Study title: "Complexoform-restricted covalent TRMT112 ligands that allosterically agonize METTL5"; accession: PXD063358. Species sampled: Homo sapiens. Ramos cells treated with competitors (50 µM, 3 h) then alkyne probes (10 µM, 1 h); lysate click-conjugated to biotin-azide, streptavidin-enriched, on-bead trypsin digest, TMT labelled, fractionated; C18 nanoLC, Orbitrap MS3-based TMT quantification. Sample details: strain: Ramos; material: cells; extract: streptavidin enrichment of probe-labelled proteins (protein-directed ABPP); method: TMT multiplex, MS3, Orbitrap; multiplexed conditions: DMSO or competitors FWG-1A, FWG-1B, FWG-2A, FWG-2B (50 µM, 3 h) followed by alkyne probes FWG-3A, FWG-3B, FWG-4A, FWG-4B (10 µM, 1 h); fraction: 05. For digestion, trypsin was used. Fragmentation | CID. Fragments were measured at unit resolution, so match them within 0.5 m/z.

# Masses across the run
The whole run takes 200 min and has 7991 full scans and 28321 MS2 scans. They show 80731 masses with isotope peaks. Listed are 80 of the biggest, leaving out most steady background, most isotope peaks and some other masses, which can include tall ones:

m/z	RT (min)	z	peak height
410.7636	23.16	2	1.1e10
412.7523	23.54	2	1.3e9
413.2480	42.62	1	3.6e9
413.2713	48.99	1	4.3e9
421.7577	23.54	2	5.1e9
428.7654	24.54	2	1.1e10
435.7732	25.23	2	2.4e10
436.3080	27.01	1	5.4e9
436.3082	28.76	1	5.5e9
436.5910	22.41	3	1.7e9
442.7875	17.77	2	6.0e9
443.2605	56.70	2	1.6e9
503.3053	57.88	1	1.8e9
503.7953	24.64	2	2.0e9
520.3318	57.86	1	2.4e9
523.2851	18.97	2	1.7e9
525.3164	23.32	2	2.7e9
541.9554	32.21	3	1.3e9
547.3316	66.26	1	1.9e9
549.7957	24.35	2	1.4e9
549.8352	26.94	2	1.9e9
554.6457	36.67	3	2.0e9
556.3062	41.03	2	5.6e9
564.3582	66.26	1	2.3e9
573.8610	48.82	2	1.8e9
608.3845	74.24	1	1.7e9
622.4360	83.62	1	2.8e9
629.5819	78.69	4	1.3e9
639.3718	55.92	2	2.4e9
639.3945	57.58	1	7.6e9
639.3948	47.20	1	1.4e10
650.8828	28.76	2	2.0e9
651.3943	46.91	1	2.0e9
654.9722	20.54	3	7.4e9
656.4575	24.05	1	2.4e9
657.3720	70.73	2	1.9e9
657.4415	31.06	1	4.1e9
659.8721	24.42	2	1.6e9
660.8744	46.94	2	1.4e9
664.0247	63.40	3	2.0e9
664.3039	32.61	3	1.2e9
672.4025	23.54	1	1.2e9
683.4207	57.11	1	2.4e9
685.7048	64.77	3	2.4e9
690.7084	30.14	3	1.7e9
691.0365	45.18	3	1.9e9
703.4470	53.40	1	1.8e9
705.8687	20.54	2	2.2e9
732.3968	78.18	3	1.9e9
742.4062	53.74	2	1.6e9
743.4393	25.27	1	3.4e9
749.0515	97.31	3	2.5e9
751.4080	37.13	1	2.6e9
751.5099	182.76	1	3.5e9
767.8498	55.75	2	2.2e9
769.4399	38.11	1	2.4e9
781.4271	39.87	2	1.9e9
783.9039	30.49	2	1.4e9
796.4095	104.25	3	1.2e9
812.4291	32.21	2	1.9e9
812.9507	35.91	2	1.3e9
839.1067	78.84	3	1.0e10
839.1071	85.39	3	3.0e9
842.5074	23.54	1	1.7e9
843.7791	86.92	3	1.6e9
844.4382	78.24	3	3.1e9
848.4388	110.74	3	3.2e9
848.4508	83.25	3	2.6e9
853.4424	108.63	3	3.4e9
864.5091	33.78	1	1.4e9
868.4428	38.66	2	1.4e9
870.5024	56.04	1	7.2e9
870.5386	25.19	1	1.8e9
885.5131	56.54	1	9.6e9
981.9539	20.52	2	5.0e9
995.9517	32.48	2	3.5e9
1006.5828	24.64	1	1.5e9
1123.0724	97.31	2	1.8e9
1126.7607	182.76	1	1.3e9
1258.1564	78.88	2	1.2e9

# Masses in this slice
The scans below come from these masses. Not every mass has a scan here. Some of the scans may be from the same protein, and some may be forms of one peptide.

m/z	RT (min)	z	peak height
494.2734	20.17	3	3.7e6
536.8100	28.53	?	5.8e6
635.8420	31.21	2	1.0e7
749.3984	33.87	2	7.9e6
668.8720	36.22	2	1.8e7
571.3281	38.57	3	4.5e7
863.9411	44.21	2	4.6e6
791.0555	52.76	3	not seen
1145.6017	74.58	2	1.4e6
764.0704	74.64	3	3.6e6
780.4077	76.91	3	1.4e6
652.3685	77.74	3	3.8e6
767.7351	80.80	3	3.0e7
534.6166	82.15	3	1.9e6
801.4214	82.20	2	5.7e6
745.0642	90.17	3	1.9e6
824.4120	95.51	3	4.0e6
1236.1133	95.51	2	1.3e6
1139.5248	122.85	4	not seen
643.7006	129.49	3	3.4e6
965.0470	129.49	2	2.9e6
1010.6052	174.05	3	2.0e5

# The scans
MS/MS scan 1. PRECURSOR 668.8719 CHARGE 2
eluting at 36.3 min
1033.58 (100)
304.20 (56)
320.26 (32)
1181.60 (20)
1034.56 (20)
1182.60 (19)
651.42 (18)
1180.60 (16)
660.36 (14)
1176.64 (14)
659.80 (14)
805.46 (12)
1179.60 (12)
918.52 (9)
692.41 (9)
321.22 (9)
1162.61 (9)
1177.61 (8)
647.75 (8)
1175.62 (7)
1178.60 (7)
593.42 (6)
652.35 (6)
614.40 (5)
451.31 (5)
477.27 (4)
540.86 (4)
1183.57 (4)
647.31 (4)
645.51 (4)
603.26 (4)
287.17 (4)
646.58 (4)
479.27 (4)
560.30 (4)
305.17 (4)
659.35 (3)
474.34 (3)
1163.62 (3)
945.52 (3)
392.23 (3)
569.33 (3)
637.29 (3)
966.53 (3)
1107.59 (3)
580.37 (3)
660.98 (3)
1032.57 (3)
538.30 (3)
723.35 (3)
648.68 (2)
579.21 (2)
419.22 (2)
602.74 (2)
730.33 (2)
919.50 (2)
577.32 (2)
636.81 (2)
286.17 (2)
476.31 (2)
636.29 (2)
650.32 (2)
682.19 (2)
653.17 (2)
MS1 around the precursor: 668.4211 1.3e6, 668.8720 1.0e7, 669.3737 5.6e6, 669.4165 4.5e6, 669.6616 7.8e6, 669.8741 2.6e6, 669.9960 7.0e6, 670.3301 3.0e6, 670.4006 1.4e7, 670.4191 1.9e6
Ranked matches:
- [+304.2071]-SSNVLLDER: 0.99
Fragment matches: {"b7": 1033.58, "y2": 304.20, "b7 13C": 1034.56, "p-H2O(2+)": 659.80, "b5": 805.46, "b6": 918.52, "b4": 692.41, "b8": 1162.61, "b3": 593.42, "a2": 451.31, "y2-NH3": 287.17, "b2": 479.27, "b8 13C": 1163.62, "y8": 945.52, "b1": 392.23, "y3": 419.22, "b6 13C": 919.50, "y2-H2O": 286.17}

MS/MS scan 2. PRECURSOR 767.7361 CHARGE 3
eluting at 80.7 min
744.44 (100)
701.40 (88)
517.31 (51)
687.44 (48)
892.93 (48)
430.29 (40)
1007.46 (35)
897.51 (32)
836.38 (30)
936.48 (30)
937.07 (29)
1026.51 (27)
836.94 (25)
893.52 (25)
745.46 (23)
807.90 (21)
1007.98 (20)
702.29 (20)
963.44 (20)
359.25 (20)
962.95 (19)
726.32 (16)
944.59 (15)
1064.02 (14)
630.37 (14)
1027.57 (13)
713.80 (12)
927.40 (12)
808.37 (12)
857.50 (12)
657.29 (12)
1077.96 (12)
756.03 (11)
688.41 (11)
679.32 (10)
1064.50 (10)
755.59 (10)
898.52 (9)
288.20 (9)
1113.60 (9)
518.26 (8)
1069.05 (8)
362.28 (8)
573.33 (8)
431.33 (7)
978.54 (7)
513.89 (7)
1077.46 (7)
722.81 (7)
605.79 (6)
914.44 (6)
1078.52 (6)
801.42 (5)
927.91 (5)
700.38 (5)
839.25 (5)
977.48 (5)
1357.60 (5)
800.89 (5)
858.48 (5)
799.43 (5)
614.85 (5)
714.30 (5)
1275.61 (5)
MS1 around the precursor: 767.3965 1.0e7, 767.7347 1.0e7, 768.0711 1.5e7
Ranked matches:
- [+304.2071]-GPNQPVESDESLGGLSAALR: 0.99
Fragment matches: {"y8": 744.44, "b4": 701.40, "y5": 517.31, "y7": 687.44, "b15(2+)": 892.93, "y4": 430.29, "b18(2+)": 1007.46, "b6": 897.51, "b14(2+)": 836.38, "b16(2+)": 936.48, "b7": 1026.51, "y8 13C": 745.46, "b13(2+)": 807.90, "b4 13C": 702.29, "y3": 359.25, "b17-H2O(2+)": 962.95, "y10": 944.59, "b19(2+)": 1064.02, "y6": 630.37, "b7 13C": 1027.57, "b11-H2O(2+)": 713.80, "y9": 857.50, "y7 13C": 688.41, "b10(2+)": 679.32, "b6 13C": 898.52, "y2": 288.20, "b8": 1113.60, "y5 13C": 518.26, "b1": 362.28, "b3": 573.33, "b11(2+)": 722.81, "b10": 1357.60, "y16(2+)": 800.89, "y9 13C": 858.48, "b9(2+)": 614.85, "y13": 1275.61}

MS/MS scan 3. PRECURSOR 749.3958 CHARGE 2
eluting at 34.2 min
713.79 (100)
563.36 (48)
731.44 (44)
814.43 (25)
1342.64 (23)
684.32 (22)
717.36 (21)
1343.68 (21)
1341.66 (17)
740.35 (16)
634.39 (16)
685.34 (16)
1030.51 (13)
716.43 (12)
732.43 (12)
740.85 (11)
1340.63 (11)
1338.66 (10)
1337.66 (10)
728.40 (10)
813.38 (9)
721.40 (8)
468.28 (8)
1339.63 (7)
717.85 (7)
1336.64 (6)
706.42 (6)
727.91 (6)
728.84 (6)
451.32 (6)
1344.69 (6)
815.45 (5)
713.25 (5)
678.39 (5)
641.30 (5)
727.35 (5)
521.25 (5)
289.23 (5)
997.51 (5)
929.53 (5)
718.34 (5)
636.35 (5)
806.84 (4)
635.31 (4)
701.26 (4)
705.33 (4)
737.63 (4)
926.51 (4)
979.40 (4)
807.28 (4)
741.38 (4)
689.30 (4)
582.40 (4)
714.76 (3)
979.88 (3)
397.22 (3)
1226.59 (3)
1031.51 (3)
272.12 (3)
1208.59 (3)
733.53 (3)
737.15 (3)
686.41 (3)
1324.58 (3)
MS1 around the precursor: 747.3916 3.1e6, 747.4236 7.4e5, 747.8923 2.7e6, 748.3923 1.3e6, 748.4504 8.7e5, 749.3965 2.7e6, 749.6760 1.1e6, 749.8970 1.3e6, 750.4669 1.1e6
Ranked matches:
- [+304.2071]-YTDELATQPR: 0.99
Fragment matches: {"y7": 814.43, "b3": 684.32, "p-H2O(2+)": 740.35, "y9": 1030.51, "b4": 813.38, "b1": 468.28, "y7 13C": 815.45, "b6": 997.51, "y8": 929.53, "b5": 926.51, "b8": 1226.59, "y9 13C": 1031.51, "y2": 272.12, "b8-H2O": 1208.59}

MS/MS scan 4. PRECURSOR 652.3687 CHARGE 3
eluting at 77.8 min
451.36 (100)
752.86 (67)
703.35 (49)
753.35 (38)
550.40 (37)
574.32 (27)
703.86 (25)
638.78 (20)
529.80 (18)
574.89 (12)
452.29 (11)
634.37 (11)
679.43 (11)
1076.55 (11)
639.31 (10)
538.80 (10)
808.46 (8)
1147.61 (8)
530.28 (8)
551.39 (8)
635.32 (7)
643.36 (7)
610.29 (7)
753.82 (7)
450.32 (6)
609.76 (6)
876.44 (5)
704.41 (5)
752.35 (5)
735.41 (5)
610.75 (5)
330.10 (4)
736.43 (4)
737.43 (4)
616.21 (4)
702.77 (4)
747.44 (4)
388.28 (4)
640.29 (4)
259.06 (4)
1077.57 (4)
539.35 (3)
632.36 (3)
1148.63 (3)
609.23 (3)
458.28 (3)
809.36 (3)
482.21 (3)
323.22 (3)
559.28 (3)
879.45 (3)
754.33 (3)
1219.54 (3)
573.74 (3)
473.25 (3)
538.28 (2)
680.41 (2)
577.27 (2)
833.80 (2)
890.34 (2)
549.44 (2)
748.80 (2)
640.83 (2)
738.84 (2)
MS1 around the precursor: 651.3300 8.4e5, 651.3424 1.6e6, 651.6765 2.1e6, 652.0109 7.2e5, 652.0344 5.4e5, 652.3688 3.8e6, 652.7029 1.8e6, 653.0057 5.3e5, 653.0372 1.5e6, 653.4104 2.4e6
Ranked matches:
- [+304.2071]-QQSVESLAEEVK[+304.2071]: 0.99
Fragment matches: {"y1": 451.36, "b11(2+)": 752.86, "b10(2+)": 703.35, "y2": 550.40, "b8(2+)": 574.32, "b9(2+)": 638.78, "b7-H2O(2+)": 529.80, "y1 13C": 452.29, "y3": 679.43, "b7": 1076.55, "b7(2+)": 538.80, "y4": 808.46, "b8": 1147.61, "y2 13C": 551.39, "b5": 876.44, "b4": 747.44, "b7 13C": 1077.57, "b8 13C": 1148.63, "y4 13C": 809.36, "b6(2+)": 482.21, "y5": 879.45, "b6-H2O(2+)": 473.25, "y3 13C": 680.41}

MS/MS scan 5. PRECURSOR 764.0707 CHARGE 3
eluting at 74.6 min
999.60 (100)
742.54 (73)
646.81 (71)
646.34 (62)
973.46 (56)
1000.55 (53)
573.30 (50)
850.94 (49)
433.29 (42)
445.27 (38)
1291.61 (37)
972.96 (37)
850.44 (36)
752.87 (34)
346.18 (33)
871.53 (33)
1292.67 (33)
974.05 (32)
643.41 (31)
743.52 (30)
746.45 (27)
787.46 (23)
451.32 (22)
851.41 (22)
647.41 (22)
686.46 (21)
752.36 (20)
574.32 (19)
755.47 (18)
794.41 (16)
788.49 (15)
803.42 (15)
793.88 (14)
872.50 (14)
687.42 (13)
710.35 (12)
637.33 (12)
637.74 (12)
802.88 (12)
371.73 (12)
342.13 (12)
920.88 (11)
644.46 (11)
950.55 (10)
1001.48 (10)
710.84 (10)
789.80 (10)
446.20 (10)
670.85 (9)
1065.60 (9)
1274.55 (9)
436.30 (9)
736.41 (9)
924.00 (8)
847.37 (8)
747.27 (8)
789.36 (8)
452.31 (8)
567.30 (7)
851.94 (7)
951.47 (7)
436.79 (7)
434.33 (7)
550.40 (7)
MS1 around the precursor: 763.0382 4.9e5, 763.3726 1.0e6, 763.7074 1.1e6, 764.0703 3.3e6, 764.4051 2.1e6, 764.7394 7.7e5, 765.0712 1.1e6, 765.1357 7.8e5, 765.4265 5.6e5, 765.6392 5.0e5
Ranked matches:
- [+304.2071]-QPLVEQPEDYTLQVNGR: 0.99
Fragment matches: {"b6": 999.60, "b4": 742.54, "y11(2+)": 646.81, "b14(2+)": 973.46, "b6 13C": 1000.55, "y5": 573.30, "b1": 433.29, "y4": 445.27, "y11": 1291.61, "b12-H2O(2+)": 850.44, "b10(2+)": 752.87, "y3": 346.18, "b5": 871.53, "y11 13C": 1292.67, "b3": 643.41, "b4 13C": 743.52, "y7": 787.46, "y6": 686.46, "y5 13C": 574.32, "y7 13C": 788.49, "b11-H2O(2+)": 793.88, "b5 13C": 872.50, "y12(2+)": 710.35, "y11-H2O(2+)": 637.33, "b11(2+)": 802.88, "b3 13C": 644.46, "y8": 950.55, "y4 13C": 446.20, "b9(2+)": 670.85, "y9": 1065.60, "b5(2+)": 436.30, "y8 13C": 951.47, "b1 13C": 434.33}

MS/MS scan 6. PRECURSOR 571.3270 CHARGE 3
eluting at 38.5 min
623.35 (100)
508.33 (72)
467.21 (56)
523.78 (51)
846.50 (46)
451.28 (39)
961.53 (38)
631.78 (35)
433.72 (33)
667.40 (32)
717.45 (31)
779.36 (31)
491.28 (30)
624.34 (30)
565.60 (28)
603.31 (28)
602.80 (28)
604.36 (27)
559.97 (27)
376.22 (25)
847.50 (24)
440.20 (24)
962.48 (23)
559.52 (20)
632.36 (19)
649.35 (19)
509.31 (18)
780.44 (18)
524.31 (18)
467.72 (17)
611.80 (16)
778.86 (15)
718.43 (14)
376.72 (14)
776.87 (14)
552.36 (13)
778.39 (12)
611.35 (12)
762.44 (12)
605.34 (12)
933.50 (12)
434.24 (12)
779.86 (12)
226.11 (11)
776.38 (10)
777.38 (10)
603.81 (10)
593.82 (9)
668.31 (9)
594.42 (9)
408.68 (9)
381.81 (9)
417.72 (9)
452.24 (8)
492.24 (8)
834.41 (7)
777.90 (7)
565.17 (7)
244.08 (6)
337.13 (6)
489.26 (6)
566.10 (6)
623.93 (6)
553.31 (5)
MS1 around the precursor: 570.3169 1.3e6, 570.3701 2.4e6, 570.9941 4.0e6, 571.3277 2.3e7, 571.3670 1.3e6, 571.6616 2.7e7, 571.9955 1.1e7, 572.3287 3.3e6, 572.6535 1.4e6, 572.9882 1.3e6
Ranked matches:
- [+304.2071]-AQAGSNQSRGK[+304.2071]: 0.70
- something else: 0.30
Fragment matches: {"y2": 508.33, "y1": 451.28, "b7": 961.53, "b10(2+)": 631.78, "y2-NH3": 491.28, "p-H2O(3+)": 565.60, "b9(2+)": 603.31, "b1": 376.22, "b7 13C": 962.48, "b4": 632.36, "y2 13C": 509.31, "y1-NH3": 434.24, "y1(2+)": 226.11, "b9-H2O(2+)": 593.82, "b6(2+)": 417.72, "y1 13C": 452.24, "y2-NH3 13C": 492.24}

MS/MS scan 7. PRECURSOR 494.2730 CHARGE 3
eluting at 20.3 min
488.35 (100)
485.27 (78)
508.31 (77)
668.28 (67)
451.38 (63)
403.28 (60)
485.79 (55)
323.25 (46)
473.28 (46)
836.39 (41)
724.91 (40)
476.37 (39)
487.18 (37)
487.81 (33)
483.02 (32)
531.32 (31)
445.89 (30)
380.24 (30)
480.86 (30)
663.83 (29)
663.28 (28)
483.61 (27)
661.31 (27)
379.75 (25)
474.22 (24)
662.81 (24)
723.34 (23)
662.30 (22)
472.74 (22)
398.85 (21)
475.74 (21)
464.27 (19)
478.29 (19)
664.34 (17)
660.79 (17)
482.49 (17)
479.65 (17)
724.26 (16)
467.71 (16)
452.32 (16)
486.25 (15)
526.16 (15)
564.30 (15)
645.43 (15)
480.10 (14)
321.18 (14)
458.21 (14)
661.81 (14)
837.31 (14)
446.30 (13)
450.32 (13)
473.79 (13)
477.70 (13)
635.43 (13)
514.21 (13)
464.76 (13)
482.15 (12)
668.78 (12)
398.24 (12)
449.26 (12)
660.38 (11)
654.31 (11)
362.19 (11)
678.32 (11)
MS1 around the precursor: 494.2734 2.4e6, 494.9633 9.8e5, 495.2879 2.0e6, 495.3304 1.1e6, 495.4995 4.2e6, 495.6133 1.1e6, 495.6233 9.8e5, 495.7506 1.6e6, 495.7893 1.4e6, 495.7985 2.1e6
Ranked matches:
- [+304.2071]-C[+57.0215]EELHGK[+304.2071]: 0.98
Fragment matches: {"p-H2O(3+)": 488.35, "y2": 508.31, "y1": 451.38, "y3(2+)": 323.25, "b4": 836.39, "b5(2+)": 487.18, "y4(2+)": 379.75, "b3": 723.34, "y1 13C": 452.32, "y3": 645.43, "b4 13C": 837.31}

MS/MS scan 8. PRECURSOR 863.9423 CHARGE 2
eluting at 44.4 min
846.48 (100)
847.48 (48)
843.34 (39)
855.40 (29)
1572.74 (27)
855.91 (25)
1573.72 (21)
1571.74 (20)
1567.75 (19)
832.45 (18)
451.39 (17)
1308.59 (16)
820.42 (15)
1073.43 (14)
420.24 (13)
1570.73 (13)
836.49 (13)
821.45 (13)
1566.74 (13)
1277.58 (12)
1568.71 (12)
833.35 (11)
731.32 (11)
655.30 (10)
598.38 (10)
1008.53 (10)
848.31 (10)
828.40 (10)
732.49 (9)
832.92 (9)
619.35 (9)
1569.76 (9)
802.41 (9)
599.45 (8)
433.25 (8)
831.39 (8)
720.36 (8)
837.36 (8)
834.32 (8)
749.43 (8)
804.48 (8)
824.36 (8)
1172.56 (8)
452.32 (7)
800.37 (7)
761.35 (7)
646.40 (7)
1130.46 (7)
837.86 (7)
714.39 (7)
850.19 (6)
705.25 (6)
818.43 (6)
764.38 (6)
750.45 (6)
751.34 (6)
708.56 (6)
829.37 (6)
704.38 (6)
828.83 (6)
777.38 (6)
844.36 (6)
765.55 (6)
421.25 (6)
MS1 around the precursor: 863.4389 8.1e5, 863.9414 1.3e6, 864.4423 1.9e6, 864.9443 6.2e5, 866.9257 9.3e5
Ranked matches:
- [+304.2071]-DSENDTYFK[+304.2071]: 0.99
Fragment matches: {"y1": 451.39, "b1": 420.24, "y2": 598.38, "y1-H2O": 433.25, "y3": 761.35}

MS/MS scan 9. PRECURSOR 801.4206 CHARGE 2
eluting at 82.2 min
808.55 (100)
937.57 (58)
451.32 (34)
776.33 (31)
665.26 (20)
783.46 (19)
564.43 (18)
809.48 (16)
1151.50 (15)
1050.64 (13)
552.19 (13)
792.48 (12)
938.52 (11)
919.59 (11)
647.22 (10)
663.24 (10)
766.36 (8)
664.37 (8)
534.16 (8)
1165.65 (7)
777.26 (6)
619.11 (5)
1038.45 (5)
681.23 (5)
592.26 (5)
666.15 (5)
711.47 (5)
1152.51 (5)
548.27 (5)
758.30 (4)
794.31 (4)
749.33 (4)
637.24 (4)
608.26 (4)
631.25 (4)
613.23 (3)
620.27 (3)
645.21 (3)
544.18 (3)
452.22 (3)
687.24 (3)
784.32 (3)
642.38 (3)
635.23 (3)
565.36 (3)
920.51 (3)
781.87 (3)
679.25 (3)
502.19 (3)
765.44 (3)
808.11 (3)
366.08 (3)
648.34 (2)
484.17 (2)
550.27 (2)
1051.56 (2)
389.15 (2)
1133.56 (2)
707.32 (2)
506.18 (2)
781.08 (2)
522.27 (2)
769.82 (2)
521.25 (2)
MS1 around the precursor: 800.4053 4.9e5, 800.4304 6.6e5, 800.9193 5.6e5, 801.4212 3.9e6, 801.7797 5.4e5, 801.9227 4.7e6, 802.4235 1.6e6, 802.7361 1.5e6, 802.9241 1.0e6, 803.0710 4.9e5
Ranked matches:
- YSDADIEPFLK[+304.2071]: 0.99
Fragment matches: {"y4": 808.55, "y5": 937.57, "y1": 451.32, "b7-H2O": 776.33, "b6": 665.26, "y2": 564.43, "y4 13C": 809.48, "b10": 1151.50, "y6": 1050.64, "b5": 552.19, "p-H2O(2+)": 792.48, "y5 13C": 938.52, "y5-H2O": 919.59, "b6-H2O": 647.22, "a7": 766.36, "b5-H2O": 534.16, "y7": 1165.65, "b7-H2O 13C": 777.26, "b9": 1038.45, "b6 13C": 666.15, "y3": 711.47, "b10 13C": 1152.51, "b7": 794.31, "a6": 637.24, "y1 13C": 452.22, "y2 13C": 565.36, "b3": 366.08, "b6-H2O 13C": 648.34, "y6 13C": 1051.56, "b10-H2O": 1133.56}

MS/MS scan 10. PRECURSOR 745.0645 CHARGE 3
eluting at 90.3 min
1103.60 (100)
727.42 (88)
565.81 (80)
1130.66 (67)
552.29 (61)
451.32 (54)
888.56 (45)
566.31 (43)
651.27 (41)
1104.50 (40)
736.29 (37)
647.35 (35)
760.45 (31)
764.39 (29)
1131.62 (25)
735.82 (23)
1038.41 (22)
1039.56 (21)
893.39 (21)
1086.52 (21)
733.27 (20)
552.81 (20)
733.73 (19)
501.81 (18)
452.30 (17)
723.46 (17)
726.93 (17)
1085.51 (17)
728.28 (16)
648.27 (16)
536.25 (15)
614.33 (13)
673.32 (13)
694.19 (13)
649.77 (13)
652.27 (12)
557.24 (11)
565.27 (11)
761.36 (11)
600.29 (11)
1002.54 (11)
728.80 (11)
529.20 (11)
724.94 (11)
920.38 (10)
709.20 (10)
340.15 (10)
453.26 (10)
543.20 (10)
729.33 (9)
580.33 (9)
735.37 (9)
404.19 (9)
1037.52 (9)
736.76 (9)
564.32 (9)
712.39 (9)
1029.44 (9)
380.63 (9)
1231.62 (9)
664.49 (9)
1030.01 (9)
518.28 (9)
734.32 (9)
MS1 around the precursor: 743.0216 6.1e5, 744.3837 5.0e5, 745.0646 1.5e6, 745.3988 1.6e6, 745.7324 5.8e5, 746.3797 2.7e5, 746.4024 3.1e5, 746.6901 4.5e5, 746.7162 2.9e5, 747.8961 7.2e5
Ranked matches:
- [+304.2071]-VNELQNQPLELDTM[+15.9949]LR: 0.99
Fragment matches: {"y9": 1103.60, "b7(2+)": 565.81, "b7": 1130.66, "y9(2+)": 552.29, "b5": 888.56, "y5": 651.27, "y9 13C": 1104.50, "b3": 647.35, "b4": 760.45, "y6": 764.39, "b7 13C": 1131.62, "y7": 893.39, "y9-NH3": 1086.52, "b3 13C": 648.27, "y4": 536.25, "b8(2+)": 614.33, "y11(2+)": 673.32, "y5 13C": 652.27, "b4 13C": 761.36, "b6": 1002.54, "b10(2+)": 735.37, "b1": 404.19, "y10": 1231.62, "b15(2+)": 1030.01, "b2": 518.28}

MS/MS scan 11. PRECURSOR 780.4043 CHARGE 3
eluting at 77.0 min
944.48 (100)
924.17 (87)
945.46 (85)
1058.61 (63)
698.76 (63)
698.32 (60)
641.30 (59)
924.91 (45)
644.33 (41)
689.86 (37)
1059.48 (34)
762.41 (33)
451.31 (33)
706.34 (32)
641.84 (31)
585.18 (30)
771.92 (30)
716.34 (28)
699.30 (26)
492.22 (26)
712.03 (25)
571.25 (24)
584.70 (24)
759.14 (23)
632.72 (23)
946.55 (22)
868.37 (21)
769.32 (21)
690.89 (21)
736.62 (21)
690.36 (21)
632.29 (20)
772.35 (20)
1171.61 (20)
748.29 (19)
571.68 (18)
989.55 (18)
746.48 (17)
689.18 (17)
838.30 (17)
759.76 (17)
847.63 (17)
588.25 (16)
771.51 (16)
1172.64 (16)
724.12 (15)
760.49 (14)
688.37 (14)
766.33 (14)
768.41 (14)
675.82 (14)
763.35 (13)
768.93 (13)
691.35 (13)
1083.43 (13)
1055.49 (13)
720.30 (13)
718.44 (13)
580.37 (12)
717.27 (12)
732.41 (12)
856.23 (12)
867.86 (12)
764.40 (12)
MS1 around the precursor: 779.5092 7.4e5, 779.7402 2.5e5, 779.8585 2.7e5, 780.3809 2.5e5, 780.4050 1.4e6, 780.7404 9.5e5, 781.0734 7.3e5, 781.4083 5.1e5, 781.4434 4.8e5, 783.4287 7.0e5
Ranked matches:
- K[+304.2071]GEESEGFLNPELLETSR: 0.90
- [+304.2071]-KGEESEGFLNPELLETSR: 0.05
These differ only in where the modification sits.
Fragment matches (top candidate): {"y8": 944.48, "y9": 1058.61, "b10(2+)": 698.76, "b9(2+)": 641.30, "b14(2+)": 924.91, "y9 13C": 1059.48, "b8(2+)": 585.18, "y4": 492.22, "y10": 1171.61, "b4": 748.29, "y7": 847.63, "y5-NH3": 588.25, "y10 13C": 1172.64, "y12(2+)": 688.37, "y6": 718.44, "b13(2+)": 867.86}

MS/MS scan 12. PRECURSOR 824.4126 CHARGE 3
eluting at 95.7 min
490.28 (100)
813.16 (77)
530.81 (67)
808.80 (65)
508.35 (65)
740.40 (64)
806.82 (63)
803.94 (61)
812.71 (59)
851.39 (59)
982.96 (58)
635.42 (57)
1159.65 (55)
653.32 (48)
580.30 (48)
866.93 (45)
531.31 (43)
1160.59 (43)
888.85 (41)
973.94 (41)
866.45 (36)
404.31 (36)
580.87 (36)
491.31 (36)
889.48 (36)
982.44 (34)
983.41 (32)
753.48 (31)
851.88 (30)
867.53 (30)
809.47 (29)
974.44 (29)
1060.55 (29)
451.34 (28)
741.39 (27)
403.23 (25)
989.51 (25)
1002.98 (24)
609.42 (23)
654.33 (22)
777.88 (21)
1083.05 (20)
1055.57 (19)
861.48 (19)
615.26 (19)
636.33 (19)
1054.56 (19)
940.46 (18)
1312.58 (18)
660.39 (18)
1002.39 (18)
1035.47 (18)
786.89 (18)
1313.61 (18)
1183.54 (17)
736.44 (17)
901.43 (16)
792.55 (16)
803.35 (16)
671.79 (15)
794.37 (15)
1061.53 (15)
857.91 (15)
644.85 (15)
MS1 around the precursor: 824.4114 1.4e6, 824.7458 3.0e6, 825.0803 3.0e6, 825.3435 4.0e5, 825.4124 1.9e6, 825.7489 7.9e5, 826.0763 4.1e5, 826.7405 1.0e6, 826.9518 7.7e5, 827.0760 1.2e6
Ranked matches:
- [+304.2071]-VSGSPEQAVEENLSSYSLDR: 0.99
Fragment matches: {"y4": 490.28, "y6": 740.40, "b4": 635.42, "b9": 1159.65, "y5": 653.32, "b14(2+)": 866.93, "b9 13C": 1160.59, "b1": 404.31, "y7-H2O": 809.47, "b8": 1060.55, "y6 13C": 741.39, "y3": 403.23, "b7": 989.51, "y5 13C": 654.33, "b6": 861.48, "y9": 1054.56, "y8": 940.46, "y11": 1312.58, "y11 13C": 1313.61, "y10": 1183.54, "b8 13C": 1061.53, "b10(2+)": 644.85}

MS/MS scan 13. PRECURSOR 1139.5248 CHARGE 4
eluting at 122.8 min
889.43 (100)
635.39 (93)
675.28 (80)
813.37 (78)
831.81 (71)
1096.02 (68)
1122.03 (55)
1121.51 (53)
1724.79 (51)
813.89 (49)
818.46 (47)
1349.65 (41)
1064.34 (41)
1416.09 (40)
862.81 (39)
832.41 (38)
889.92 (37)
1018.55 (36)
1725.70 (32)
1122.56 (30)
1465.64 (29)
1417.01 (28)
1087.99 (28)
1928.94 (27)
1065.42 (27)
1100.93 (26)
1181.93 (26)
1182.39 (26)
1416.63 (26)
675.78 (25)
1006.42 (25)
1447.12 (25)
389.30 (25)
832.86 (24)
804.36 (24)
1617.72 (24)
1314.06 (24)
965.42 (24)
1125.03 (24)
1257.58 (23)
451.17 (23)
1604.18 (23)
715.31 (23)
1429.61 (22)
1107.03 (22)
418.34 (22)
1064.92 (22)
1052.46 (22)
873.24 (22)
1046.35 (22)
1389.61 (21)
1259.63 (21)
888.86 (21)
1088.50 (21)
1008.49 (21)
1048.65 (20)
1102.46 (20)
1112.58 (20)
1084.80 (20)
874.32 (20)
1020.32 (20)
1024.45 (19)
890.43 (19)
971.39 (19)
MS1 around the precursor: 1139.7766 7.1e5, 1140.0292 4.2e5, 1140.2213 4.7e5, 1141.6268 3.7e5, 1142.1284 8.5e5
Ranked matches:
- [+304.2071]-LSEALAEDGSYNAVGFTYGSDYYDPSEPTEEEEPSK[+304.2071]: 0.90
Fragment matches: {"b6 or y13(2+)": 889.43, "y3": 635.39, "y9(2+)": 675.28, "b13(2+)": 813.37, "y12(2+)": 831.81, "b14": 1724.79, "b5": 818.46, "y9": 1349.65, "y22(2+)": 1416.09, "b7": 1018.55, "b14 13C": 1725.70, "y23(2+)": 1465.64, "b18-H2O(2+)": 1087.99, "b16": 1928.94, "y18(2+)": 1181.93, "b24(2+)": 1447.12, "y20(2+)": 1314.06, "y1": 451.17, "b27(2+)": 1604.18, "b1": 418.34, "y15(2+)": 1052.46, "b23(2+)": 1389.61, "b10-H2O": 1259.63}

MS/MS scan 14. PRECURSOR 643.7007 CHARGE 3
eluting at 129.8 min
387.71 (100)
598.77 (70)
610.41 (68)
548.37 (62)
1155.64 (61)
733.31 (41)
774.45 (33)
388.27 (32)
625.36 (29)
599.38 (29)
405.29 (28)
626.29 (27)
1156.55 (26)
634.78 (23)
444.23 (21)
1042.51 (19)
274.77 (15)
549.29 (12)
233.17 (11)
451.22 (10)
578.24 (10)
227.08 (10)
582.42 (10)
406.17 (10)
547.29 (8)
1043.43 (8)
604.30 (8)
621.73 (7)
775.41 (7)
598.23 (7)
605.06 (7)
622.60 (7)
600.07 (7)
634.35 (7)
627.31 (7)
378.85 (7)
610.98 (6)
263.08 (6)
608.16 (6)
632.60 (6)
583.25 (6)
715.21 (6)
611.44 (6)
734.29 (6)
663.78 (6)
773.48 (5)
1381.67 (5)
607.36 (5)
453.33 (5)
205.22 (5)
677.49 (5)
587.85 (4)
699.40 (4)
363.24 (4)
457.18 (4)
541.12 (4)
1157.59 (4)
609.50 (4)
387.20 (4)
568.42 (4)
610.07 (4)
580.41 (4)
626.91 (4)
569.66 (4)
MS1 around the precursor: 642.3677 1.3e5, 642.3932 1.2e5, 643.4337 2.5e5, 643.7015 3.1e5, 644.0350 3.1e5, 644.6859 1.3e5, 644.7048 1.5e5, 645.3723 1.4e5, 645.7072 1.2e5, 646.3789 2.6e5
Ranked matches:
- LDDIFEPVLIPEPK[+304.2071]: 0.99
Fragment matches: {"y4(2+)": 387.71, "y8(2+)": 598.77, "y2": 548.37, "b10": 1155.64, "b6": 733.31, "y4": 774.45, "b10 13C": 1156.55, "y5(2+)": 444.23, "b9": 1042.51, "y2(2+)": 274.77, "y2 13C": 549.29, "y1": 451.22, "b10(2+)": 578.24, "b9 13C": 1043.43, "b5": 604.30, "y4 13C": 775.41, "b6-H2O": 715.21, "b6 13C": 734.29, "b12": 1381.67, "y3": 677.49, "b4": 457.18, "b11(2+)": 626.91}

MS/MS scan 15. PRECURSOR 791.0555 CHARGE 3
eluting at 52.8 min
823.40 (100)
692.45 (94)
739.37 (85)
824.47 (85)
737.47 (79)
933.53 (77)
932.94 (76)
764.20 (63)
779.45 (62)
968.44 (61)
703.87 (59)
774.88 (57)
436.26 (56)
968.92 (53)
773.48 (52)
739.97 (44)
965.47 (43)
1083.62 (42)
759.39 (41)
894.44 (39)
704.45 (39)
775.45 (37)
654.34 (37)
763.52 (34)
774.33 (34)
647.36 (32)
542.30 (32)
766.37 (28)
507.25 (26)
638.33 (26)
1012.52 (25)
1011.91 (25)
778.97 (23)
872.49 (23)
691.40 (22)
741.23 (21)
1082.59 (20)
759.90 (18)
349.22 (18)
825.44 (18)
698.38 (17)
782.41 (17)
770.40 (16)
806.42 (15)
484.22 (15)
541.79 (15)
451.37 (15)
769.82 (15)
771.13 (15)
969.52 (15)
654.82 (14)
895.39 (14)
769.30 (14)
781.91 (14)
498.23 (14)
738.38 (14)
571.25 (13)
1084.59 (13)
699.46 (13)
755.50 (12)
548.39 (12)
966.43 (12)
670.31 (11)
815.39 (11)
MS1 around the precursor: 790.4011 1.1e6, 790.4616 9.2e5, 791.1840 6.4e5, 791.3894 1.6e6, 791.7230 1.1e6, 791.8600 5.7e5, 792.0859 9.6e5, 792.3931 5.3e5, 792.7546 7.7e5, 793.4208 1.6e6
Ranked matches:
- [+304.2071]-AM[+15.9949]TLSPQEEVAAGQMASSSR: 0.99
Fragment matches: {"y8": 823.40, "b11(2+)": 739.37, "b4": 737.47, "b15(2+)": 932.94, "b16(2+)": 968.44, "b10(2+)": 703.87, "y4": 436.26, "y10": 965.47, "y9": 894.44, "y7": 766.37, "y5": 507.25, "y6": 638.33, "y3": 349.22, "b5-H2O or y8-NH3": 806.42, "y9 13C": 895.39, "b4 13C": 738.38, "y10 13C": 966.43}

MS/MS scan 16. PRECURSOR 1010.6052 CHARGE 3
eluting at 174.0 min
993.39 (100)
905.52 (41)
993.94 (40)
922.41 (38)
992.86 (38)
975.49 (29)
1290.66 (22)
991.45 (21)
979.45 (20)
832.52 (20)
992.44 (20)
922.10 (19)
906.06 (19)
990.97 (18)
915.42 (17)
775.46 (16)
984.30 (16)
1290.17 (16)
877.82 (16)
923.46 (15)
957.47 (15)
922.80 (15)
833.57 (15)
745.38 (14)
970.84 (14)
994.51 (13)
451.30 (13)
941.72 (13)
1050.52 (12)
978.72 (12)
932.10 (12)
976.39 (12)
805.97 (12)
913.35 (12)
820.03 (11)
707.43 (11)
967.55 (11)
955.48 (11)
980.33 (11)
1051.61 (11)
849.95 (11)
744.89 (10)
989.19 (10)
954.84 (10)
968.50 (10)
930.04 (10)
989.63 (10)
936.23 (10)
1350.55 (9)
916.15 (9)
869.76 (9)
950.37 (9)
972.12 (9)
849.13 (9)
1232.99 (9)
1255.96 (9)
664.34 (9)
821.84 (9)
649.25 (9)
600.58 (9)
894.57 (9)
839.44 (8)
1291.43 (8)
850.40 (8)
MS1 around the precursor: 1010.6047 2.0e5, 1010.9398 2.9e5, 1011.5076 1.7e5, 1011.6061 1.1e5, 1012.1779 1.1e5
Ranked matches:
- [+304.2071]-ILVQQTLNILQQLAVAM[+15.9949]GPNIK[+304.2071]: 0.60
- something else: 0.40
Fragment matches: {"b13(2+)": 905.52, "y6": 979.45, "y5": 832.52, "y4": 775.46, "b21(2+)": 1290.17, "y1": 451.30, "y7": 1050.52, "y6 13C": 980.33, "b12(2+)": 849.13}

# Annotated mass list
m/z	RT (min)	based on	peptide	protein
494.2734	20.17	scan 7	[+304.2071]-C[+57.0215]EELHGK[+304.2071]	TACC3
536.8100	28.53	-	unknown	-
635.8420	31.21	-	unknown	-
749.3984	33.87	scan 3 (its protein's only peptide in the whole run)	[+304.2071]-YTDELATQPR	USP1 (rests on one peptide)
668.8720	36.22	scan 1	[+304.2071]-SSNVLLDER	IRAK1
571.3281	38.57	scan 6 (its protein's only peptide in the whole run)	[+304.2071]-AQAGSNQSRGK[+304.2071] (uncertain)	PSMG3-AS1, if the peptide is right (rests on one peptide)
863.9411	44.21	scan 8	[+304.2071]-DSENDTYFK[+304.2071]	SYNE2
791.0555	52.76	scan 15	[+304.2071]-AM[+15.9949]TLSPQEEVAAGQMASSSR	TACC3
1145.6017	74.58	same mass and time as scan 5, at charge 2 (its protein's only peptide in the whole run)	[+304.2071]-QPLVEQPEDYTLQVNGR	PIK3CD (rests on one peptide)
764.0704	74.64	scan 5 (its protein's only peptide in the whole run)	[+304.2071]-QPLVEQPEDYTLQVNGR	PIK3CD (rests on one peptide)
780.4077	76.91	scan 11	K[+304.2071]GEESEGFLNPELLETSR (site uncertain)	RBBP6
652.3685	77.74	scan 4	[+304.2071]-QQSVESLAEEVK[+304.2071]	SYNE2
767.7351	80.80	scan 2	[+304.2071]-GPNQPVESDESLGGLSAALR	IRAK1
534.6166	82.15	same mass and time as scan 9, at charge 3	YSDADIEPFLK[+304.2071]	CKAP5
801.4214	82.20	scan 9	YSDADIEPFLK[+304.2071]	CKAP5
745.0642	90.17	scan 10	[+304.2071]-VNELQNQPLELDTM[+15.9949]LR	SYNE2
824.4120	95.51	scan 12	[+304.2071]-VSGSPEQAVEENLSSYSLDR	TACC3
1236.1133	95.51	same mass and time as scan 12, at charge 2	[+304.2071]-VSGSPEQAVEENLSSYSLDR	TACC3
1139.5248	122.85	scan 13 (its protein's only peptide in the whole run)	[+304.2071]-LSEALAEDGSYNAVGFTYGSDYYDPSEPTEEEEPSK[+304.2071]	SFSWAP (rests on one peptide)
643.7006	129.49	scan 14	LDDIFEPVLIPEPK[+304.2071]	CKAP5
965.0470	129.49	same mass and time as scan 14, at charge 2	LDDIFEPVLIPEPK[+304.2071]	CKAP5
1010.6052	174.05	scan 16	[+304.2071]-ILVQQTLNILQQLAVAM[+15.9949]GPNIK[+304.2071] (uncertain)	CKAP5, if the peptide is right

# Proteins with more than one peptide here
- Scans 1 and 2: 2 peptides of Interleukin-1 receptor-associated kinase 1 (IRAK1, P51617). These scans cover residues 343-351 and 581-600 of its 712 residues.
- Scans 4, 8 and 10: 3 peptides of Nesprin-2 (SYNE2, Q8WXH0). These scans cover residues 319-327, 2436-2451 and 2779-2790 of its 6885 residues.
- Scans 7, 12 and 15: 3 peptides of Transforming acidic coiled-coil-containing protein 3 (TACC3, Q9Y6A5). These scans cover residues 174-193, 313-332 and 662-668 of its 838 residues.
- Scans 9 and 14: 2 peptides of Cytoskeleton-associated protein 5 (CKAP5, Q14008). These scans cover residues 1510-1523 and 1860-1870 of its 2032 residues. Scan 16 may belong here too.